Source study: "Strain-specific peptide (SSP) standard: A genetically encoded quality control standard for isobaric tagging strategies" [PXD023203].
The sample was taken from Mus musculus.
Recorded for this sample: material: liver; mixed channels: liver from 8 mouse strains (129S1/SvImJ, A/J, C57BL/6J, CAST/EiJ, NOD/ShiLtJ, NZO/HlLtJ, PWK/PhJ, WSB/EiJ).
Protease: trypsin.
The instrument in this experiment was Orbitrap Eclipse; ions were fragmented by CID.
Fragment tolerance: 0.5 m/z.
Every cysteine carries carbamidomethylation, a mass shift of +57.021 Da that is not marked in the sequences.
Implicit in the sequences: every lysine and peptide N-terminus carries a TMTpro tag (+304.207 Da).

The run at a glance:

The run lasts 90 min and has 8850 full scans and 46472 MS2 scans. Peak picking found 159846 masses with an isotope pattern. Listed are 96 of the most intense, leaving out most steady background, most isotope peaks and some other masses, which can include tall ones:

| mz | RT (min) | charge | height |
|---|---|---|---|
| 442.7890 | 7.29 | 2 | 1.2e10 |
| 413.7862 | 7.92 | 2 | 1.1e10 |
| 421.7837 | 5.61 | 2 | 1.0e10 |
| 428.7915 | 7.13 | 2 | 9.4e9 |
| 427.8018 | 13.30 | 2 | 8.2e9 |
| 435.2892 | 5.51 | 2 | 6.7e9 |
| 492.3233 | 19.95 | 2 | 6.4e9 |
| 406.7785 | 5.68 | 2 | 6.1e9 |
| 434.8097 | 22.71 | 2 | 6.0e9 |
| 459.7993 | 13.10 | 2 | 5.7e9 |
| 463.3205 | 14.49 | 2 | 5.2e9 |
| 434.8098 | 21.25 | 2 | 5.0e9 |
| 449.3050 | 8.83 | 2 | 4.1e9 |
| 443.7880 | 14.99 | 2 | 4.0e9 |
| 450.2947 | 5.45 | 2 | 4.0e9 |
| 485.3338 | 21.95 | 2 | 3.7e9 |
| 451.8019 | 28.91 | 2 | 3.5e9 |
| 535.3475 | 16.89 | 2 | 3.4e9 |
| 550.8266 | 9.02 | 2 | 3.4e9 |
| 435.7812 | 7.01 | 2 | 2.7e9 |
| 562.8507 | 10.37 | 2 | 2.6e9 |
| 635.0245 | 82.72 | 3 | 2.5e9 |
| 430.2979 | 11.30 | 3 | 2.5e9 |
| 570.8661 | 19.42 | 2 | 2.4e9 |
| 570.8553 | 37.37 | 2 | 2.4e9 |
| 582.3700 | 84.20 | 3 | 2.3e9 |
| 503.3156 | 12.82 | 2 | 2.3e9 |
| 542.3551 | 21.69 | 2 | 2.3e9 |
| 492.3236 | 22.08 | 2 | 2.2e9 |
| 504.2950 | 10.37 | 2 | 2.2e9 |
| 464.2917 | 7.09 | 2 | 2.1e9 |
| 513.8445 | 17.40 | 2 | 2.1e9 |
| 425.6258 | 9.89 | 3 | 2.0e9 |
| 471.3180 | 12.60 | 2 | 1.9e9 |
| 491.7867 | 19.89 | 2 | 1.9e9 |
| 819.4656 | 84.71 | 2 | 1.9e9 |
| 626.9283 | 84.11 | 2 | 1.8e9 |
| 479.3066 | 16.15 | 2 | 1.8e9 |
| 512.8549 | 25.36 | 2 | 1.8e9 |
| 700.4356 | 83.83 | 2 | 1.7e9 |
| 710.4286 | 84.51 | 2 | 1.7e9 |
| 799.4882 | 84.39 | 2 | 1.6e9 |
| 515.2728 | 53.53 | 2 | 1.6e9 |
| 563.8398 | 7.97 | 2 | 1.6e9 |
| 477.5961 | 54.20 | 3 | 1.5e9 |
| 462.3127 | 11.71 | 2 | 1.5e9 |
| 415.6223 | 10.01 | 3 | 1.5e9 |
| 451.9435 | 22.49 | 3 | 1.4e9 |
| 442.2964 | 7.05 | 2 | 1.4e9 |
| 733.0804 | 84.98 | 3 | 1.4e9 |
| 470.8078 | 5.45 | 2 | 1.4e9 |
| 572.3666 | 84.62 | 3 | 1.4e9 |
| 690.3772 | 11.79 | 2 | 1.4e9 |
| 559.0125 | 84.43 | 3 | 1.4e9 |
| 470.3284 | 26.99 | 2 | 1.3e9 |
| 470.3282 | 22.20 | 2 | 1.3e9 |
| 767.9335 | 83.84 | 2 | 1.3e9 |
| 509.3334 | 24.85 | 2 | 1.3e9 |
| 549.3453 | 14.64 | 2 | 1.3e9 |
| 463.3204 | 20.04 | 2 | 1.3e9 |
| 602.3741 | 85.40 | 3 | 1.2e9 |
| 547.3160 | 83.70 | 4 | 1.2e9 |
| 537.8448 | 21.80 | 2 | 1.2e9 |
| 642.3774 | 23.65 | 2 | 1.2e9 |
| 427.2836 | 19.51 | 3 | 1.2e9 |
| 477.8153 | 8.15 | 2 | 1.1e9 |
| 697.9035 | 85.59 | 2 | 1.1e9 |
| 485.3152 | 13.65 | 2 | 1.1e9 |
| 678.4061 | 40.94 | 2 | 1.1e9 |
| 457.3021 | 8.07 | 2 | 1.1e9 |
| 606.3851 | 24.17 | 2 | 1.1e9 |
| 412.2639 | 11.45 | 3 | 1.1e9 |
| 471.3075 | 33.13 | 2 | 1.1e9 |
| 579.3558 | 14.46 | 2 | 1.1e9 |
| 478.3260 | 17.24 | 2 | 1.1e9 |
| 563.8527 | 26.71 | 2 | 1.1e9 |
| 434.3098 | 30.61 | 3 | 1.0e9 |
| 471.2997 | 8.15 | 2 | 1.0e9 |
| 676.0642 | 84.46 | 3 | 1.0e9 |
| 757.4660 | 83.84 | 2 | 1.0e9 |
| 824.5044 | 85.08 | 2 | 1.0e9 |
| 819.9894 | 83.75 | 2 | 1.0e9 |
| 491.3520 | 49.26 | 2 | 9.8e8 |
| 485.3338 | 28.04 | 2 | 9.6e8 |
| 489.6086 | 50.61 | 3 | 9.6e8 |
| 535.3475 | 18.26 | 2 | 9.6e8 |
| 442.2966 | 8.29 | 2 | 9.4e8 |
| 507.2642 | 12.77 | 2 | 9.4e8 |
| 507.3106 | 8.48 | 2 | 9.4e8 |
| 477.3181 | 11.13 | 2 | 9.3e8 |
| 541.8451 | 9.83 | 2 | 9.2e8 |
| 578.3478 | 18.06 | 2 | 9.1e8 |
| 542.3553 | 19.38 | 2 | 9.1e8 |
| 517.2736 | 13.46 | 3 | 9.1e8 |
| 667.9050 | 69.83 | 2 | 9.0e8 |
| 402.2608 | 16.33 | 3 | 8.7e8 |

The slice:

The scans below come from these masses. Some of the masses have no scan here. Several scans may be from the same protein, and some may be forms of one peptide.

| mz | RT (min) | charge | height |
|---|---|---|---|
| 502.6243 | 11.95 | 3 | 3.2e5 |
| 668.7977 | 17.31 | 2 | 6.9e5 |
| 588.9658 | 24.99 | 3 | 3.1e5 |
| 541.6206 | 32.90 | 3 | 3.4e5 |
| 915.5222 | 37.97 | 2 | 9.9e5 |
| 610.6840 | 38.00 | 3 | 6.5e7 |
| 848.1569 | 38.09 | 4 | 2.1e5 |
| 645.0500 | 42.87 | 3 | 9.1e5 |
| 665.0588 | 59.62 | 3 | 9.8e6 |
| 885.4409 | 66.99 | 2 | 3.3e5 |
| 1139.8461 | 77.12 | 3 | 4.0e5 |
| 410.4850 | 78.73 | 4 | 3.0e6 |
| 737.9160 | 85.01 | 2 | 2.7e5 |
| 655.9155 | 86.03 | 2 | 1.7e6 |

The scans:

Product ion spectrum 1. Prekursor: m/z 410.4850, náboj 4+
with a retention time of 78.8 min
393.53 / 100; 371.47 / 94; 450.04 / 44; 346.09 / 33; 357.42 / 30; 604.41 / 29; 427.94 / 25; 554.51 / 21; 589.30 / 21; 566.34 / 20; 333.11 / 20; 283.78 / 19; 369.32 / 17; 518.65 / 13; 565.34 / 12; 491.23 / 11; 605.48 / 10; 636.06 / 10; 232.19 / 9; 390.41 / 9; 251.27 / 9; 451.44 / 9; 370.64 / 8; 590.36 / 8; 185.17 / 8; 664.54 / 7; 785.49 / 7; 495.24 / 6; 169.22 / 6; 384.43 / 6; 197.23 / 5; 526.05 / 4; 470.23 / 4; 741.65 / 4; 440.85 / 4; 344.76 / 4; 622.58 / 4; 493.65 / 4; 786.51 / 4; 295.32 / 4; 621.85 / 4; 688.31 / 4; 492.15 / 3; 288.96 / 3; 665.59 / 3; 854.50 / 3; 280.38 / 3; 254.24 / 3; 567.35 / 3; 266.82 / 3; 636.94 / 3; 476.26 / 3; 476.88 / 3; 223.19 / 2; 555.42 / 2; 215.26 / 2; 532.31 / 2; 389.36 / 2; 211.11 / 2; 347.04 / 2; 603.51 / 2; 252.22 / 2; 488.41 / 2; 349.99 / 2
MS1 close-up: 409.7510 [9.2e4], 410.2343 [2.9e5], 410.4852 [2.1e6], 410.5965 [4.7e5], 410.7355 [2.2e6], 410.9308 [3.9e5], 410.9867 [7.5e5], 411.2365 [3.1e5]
Explained peaks:
232.19: y_2
369.32: y_3
185.17: y_3^2
532.31: y_4
589.30: y_5
295.32: y_5^2
688.31: y_6
344.76: y_6^2
785.49: y_7
393.53: y_7^2
450.04: y_8^2
518.65: y_9^2
346.09: y_9^3
491.23: b_1
604.41: b_2
371.47: b_3^2
854.50: b_4
427.94: b_4^2
554.51: b_7^2
636.06: b_8^2
492.15: b_1 iso1
590.36: y_5 iso1
605.48: b_2 iso1
786.51: y_7 iso1
Matches:
1. WLHLPVGYHGR [almost certain, 99%]
Source protein: Fumarylacetoacetase (Fah, P35505)

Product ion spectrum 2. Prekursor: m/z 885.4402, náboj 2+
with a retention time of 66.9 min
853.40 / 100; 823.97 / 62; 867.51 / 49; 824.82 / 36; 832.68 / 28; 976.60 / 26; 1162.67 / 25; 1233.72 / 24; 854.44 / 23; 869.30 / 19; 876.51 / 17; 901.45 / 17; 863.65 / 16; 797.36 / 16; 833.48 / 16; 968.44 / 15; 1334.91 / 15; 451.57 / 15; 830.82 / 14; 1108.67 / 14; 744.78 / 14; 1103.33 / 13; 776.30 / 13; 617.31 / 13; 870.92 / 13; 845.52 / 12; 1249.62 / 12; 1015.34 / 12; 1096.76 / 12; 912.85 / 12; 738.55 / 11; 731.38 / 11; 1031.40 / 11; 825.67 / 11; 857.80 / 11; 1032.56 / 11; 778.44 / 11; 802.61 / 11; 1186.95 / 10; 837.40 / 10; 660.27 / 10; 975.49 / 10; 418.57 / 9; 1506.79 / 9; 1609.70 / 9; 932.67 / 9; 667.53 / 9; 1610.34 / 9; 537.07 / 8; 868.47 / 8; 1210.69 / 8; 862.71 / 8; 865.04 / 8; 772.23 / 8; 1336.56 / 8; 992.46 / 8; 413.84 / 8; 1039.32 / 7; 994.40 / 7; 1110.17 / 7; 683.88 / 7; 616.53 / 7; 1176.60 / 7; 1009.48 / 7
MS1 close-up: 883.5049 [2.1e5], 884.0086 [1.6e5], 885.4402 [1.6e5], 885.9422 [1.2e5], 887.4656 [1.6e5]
Explained peaks:
968.44: y_11
1039.32: y_12
731.38: b_4
802.61: b_5
976.60: b_7
1162.67: b_9
1233.72: b_10
1506.79: b_13
876.51: p-H2O^2
Matches:
1. LLEAASSGEATGDSAS [almost certain, 99%]
Source protein: Thiamine-triphosphatase (Thtpa, Q8JZL3)

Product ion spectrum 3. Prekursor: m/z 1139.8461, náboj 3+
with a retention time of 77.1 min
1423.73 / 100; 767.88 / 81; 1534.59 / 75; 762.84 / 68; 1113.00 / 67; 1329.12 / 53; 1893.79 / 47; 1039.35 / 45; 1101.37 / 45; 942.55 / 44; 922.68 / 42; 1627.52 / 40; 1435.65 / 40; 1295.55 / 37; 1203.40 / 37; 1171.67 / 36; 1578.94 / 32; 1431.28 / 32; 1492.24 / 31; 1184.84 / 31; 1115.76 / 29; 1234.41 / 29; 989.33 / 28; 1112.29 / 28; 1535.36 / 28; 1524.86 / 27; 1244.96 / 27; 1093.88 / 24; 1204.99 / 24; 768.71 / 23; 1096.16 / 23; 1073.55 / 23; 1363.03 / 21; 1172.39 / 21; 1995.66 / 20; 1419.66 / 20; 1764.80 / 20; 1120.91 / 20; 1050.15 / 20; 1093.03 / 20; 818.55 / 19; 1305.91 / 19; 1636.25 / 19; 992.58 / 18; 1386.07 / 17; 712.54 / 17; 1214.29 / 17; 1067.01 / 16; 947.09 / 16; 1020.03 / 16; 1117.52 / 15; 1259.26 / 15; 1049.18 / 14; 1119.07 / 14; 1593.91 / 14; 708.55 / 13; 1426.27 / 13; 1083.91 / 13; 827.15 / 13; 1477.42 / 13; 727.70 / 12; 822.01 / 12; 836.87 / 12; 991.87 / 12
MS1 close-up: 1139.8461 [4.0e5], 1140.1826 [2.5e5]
Explained peaks:
1423.73: y_13
712.54: y_13^2
762.84: y_14^2
827.15: y_15^2
942.55: y_17^2
991.87: y_18^2
1049.18: y_19^2
1214.29: y_22^2
1234.41: b_8
1534.59: b_11
1764.80: b_13
1893.79: b_14
1386.07: b_22^2
1578.94: b_26^2
1204.99: y_22-H2O^2
818.55: y_15-H2O^2 or b_12^2
1426.27: b_23-H2O^2 or y_26-H2O^2
Matches:
1. DELTDLDQSNVTEETPEGEEHPVADTEN [highly likely, 90%]
Source protein: a variant or close relative of SERPINE1 mRNA-binding protein 1 (Serbp1, Q9CY58)

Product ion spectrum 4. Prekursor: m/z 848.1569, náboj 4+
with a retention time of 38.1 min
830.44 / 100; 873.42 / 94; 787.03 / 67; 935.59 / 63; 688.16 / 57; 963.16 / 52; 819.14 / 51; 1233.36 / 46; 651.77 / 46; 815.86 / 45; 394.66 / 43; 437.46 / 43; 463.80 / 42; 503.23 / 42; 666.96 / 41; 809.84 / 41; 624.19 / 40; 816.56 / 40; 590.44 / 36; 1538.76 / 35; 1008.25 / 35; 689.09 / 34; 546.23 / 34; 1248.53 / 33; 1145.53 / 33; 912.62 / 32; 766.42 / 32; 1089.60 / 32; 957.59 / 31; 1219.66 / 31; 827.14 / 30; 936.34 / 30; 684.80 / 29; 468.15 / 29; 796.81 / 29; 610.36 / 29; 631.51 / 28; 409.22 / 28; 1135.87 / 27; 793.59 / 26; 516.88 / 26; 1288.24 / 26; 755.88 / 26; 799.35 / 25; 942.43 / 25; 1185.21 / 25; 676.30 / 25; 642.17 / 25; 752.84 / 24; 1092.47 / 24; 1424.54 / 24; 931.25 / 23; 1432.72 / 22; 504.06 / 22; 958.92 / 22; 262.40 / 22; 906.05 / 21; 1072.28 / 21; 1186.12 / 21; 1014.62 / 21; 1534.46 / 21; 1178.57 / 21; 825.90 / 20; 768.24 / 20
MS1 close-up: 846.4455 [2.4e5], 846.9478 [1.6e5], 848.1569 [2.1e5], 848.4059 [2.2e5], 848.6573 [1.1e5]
Explained peaks:
262.40: y_2
503.23: y_5
590.44: y_6
816.56: y_8
873.42: y_9
437.46: y_9^2
1089.60: y_11
1008.25: y_22^2
935.59: b_6
516.88: b_7^2
1014.62: b_7-H2O
799.35: y_8-NH3 or y_17-H2O^2
1072.28: y_23^2 or b_19^2
Matches:
1. ANSTQEPSQQPASSGASPLSASEGPESPGSSR [highly likely, 90%]
Source protein: PDZ and LIM domain protein 5 (Pdlim5, Q8CI51)

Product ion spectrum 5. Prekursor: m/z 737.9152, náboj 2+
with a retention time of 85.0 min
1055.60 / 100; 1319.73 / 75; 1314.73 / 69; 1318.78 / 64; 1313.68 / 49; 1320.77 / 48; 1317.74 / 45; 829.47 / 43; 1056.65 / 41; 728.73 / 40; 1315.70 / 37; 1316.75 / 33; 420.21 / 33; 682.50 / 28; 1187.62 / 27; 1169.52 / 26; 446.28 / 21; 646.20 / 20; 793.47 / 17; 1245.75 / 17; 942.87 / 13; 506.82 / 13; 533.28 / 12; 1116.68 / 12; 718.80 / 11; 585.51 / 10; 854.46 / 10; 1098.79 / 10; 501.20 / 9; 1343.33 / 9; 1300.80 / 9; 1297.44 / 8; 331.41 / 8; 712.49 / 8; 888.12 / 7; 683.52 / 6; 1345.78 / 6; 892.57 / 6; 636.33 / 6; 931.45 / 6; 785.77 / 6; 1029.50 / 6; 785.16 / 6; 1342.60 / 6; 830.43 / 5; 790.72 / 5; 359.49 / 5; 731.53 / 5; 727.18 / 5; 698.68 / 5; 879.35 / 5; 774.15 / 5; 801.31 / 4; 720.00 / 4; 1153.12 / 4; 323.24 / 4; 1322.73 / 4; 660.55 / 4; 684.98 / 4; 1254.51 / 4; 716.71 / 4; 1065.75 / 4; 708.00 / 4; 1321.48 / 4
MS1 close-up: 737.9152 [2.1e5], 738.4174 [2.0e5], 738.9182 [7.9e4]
Explained peaks:
446.28: y_4
533.28: y_5
646.20: y_6
793.47: y_7
892.57: y_8
1055.60: y_9
420.21: b_1
682.50: b_3
829.47: b_4
1029.50: b_6
1116.68: b_7
1187.62: b_8
1300.80: b_9
1169.52: b_8-H2O
728.73: p-H2O^2
683.52: b_3 iso1
830.43: b_4 iso1
1056.65: y_9 iso1
Matches:
1. DYVFLSSALR [almost certain, 99%]
Source protein: D-glucuronyl C5-epimerase (Glce, Q9EPS3)

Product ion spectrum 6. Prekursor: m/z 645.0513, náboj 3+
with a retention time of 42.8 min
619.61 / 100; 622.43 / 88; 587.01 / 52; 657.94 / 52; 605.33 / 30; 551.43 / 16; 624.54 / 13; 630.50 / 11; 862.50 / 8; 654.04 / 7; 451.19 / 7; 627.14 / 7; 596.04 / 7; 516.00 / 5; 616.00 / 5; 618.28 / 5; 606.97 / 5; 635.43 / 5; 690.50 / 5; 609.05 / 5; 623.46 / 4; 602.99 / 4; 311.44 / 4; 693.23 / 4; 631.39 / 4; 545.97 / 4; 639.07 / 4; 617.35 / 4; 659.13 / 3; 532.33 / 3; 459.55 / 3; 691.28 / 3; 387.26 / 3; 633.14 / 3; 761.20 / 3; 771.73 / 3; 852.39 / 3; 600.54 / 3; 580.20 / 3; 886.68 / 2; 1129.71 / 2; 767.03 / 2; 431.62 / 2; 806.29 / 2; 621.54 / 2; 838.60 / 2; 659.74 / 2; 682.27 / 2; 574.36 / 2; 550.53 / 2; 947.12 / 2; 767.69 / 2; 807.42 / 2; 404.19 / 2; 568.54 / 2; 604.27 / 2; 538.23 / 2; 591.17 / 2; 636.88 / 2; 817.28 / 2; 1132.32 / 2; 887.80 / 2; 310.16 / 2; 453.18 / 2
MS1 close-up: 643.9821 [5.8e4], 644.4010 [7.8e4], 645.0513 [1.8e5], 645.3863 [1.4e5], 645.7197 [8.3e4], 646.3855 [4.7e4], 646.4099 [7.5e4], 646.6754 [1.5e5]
Explained peaks:
690.50: y_4
862.50: b_7
551.43: b_10^2
587.01: b_11^2
622.43: b_12^2
619.61: y_3 or b_4
657.94: y_12^2 or b_13^2
Matches:
1. AAATTAAPAAAAAPAK [more likely than not, 70%]
2. something unlisted [less likely, 30%]
Source protein: Large ribosomal subunit protein uL10 (Rplp0, P14869), if the peptide is right

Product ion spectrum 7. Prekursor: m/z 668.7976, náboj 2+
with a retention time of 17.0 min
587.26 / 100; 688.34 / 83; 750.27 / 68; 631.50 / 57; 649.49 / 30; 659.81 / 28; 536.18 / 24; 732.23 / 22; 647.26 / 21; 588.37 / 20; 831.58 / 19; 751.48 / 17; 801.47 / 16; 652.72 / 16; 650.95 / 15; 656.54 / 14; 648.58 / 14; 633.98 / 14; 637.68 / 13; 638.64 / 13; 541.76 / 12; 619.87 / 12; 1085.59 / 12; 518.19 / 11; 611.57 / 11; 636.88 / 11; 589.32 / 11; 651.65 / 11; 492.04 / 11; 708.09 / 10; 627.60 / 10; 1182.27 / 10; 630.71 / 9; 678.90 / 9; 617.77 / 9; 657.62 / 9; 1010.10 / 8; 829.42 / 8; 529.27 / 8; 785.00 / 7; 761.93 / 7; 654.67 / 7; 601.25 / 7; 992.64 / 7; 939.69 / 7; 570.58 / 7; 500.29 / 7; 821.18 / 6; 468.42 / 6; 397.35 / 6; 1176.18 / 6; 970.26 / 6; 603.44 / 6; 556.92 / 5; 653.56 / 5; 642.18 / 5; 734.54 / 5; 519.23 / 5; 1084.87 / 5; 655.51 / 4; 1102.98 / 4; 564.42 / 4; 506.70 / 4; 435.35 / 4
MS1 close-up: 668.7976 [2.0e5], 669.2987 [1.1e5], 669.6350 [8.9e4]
Explained peaks: no ion series assigned
Matches: no reliable match

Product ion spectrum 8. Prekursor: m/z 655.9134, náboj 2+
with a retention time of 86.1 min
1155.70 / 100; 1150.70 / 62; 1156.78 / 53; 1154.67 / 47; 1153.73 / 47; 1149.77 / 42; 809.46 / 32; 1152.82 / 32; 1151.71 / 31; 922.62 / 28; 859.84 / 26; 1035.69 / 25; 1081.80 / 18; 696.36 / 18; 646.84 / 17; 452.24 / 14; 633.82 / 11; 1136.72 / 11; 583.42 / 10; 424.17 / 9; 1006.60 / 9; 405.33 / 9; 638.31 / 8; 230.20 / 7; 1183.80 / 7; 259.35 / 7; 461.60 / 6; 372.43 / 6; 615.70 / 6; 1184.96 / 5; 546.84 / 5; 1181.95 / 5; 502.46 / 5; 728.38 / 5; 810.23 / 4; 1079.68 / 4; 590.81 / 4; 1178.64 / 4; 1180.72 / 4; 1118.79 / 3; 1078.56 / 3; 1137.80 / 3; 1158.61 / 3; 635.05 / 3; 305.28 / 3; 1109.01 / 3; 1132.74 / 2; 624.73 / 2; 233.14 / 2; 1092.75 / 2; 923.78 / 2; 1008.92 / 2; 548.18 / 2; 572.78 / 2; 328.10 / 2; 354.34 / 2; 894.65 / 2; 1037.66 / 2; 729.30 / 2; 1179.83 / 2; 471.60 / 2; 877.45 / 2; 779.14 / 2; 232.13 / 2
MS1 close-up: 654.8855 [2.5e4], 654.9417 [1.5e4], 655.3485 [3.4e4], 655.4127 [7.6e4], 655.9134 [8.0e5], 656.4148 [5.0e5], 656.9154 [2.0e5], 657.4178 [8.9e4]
Explained peaks:
502.46: y_4
728.38: y_6
859.84: y_7
452.24: b_1
583.42: b_2
696.36: b_3
809.46: b_4
922.62: b_5
1035.69: b_6
1136.72: b_7
1118.79: b_7-H2O
424.17: a_1
894.65: a_5
646.84: p-H2O^2
729.30: y_6 iso1
923.78: b_5 iso1
1137.80: b_7 iso1
Matches:
1. FMILLLTR [almost certain, 99%]
Source protein: GTPase IMAP family member 4 (Gimap4, Q99JY3)

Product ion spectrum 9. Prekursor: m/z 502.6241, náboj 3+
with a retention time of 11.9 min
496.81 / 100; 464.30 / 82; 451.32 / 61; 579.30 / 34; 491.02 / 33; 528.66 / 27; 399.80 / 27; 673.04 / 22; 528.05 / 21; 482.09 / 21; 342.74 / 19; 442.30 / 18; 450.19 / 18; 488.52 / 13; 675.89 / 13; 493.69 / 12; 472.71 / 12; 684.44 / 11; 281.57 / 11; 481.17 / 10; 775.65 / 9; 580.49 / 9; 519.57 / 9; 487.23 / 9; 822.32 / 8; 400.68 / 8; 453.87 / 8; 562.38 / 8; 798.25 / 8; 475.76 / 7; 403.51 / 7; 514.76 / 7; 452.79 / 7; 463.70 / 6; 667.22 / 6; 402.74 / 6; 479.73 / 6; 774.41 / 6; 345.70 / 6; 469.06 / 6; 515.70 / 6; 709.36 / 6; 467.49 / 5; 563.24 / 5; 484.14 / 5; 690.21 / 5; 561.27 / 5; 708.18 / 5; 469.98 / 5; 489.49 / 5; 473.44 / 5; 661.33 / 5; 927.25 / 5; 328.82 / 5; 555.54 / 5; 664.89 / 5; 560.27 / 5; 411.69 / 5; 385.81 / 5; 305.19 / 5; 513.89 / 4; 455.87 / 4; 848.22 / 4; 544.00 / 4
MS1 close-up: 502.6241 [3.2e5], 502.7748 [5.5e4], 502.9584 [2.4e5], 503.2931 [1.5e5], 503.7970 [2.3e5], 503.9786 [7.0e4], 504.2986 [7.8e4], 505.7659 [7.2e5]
Explained peaks:
451.32: y_1
579.30: y_2
822.32: y_4
442.30: b_1
684.44: b_3
342.74: b_3^2
399.80: b_4^2
464.30: b_5^2
528.66: b_6^2
562.38: y_2-NH3
496.81: p-H2O^3
580.49: y_2 iso1
Matches:
1. HLENEQK [almost certain, 99%]
Source protein: Nitric oxide synthase 3 (Nos3, P70313)

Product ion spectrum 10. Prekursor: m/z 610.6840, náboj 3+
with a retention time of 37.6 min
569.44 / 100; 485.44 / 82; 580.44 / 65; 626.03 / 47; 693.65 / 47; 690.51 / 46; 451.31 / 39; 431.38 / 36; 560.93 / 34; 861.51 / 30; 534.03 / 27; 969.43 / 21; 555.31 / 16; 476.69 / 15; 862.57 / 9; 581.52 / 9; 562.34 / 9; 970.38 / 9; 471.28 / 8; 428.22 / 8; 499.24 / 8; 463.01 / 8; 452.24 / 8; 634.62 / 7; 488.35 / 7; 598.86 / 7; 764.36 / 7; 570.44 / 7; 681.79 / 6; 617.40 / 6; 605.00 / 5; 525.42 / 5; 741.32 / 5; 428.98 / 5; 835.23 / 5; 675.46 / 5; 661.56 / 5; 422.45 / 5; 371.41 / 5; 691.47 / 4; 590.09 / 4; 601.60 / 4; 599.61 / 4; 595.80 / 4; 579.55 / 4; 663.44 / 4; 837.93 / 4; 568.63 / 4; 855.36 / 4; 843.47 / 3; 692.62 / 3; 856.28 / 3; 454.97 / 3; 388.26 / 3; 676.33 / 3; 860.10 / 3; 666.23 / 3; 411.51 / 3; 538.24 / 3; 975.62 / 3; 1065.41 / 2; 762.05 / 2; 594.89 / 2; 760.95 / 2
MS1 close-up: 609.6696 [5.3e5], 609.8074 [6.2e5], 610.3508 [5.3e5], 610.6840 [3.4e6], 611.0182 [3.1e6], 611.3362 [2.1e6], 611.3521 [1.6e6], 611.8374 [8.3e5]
Explained peaks:
451.31: y_1
580.44: y_2
693.65: y_3
764.36: y_4
861.51: y_5
431.38: y_5^2
975.62: y_6
488.35: y_6^2
499.24: b_2
741.32: b_4
855.36: b_5
428.22: b_5^2
969.43: b_6
485.44: b_6^2
534.03: b_7^2
569.44: b_8^2
626.03: b_9^2
690.51: b_10^2
562.34: y_2-H2O
675.46: y_3-H2O
471.28: a_2
476.69: b_6-NH3^2 or b_6-H2O^2
452.24: y_1 iso1
581.52: y_2 iso1
862.57: y_5 iso1
970.38: b_6 iso1
Matches:
1. GHLENNPALEK [almost certain, 99%]
Source protein: Large ribosomal subunit protein uL10 (Rplp0, P14869)

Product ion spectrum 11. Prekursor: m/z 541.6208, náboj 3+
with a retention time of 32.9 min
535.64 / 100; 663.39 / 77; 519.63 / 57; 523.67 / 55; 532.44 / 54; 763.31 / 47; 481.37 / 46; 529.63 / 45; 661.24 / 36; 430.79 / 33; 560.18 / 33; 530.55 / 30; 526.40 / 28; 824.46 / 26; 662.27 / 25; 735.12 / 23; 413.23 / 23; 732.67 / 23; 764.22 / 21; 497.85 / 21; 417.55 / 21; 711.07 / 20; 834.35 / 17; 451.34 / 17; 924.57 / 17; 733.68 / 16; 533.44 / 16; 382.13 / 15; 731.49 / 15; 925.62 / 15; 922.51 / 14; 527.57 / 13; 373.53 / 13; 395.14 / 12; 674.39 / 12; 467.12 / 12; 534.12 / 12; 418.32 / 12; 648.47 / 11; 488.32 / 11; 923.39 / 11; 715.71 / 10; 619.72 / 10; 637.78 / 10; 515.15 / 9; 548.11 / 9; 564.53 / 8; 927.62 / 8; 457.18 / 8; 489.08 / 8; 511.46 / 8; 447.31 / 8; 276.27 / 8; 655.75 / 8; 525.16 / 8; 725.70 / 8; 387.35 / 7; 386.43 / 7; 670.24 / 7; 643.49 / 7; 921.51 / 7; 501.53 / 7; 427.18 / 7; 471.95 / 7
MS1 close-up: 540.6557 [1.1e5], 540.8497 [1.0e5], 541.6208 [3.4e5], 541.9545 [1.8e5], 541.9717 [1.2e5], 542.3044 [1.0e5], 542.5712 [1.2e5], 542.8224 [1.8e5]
Explained peaks:
276.27: y_2
413.23: y_3
560.18: y_4
661.24: y_5
430.79: y_7^2
488.32: y_8^2
763.31: b_4
834.35: b_5
417.55: b_5^2
532.44: b_7^2
674.39: b_9^2
395.14: y_6^2 or y_3-H2O
535.64: p-H2O^3
764.22: b_4 iso1
Matches:
1. ETLDAQTFHTR [almost certain, 99%]
Source protein: Hepatocyte growth factor receptor (Met, P16056)

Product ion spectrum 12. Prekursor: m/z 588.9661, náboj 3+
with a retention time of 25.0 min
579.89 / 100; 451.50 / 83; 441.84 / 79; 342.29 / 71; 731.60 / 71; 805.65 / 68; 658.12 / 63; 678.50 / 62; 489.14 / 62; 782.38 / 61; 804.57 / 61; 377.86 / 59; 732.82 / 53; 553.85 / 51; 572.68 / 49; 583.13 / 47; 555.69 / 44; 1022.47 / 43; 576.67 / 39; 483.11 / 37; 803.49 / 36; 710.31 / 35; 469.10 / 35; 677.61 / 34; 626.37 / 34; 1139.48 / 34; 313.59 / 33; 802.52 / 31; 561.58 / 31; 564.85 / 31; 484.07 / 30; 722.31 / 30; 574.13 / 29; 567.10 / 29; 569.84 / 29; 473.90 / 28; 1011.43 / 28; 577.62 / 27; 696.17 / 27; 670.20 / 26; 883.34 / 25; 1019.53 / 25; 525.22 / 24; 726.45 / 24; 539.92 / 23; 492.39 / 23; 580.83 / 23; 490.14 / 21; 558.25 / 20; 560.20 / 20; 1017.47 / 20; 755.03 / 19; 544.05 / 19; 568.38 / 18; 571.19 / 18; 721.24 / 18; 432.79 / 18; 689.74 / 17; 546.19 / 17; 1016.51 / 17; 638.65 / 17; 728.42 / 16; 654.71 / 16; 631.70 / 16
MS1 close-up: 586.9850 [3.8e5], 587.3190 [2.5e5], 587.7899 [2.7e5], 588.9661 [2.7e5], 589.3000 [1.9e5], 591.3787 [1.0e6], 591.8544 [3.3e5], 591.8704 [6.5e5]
Explained peaks:
782.38: y_6
883.34: y_7
1011.43: y_8
1139.48: y_10
638.65: y_11^2
489.14: b_2
626.37: b_3
313.59: b_3^2
342.29: b_4^2
377.86: b_5^2
441.84: b_6^2
492.39: b_7^2
658.12: b_10^2
722.31: b_11^2
432.79: b_6-H2O^2
726.45: a_5
583.13: p-H2O^3
490.14: b_2 iso1
Matches:
1. ALHGAQTSDEERF [almost certain, 99%]
Source protein: SRA stem-loop-interacting RNA-binding protein, mitochondrial (Slirp, Q9D8T7)

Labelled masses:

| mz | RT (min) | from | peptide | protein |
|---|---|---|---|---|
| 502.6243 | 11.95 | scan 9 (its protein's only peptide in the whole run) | HLENEQK | Nos3 (rests on one peptide) |
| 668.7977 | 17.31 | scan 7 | unknown | - |
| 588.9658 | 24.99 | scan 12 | ALHGAQTSDEERF | Slirp |
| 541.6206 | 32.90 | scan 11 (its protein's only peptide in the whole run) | ETLDAQTFHTR | Met (rests on one peptide) |
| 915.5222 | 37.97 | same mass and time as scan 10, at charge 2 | GHLENNPALEK | Rplp0 |
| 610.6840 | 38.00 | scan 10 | GHLENNPALEK | Rplp0 |
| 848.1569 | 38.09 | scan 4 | ANSTQEPSQQPASSGASPLSASEGPESPGSSR | Pdlim5 |
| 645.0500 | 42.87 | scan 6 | AAATTAAPAAAAAPAK (uncertain) | Rplp0, if the peptide is right |
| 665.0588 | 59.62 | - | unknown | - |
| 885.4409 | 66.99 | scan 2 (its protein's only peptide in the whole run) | LLEAASSGEATGDSAS | Thtpa (rests on one peptide) |
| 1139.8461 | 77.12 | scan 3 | DELTDLDQSNVTEETPEGEEHPVADTEN | a variant or close relative of Serbp1 |
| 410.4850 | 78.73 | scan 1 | WLHLPVGYHGR | Fah |
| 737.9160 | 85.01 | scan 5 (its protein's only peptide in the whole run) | DYVFLSSALR | Glce (rests on one peptide) |
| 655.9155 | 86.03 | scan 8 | FMILLLTR | Gimap4 |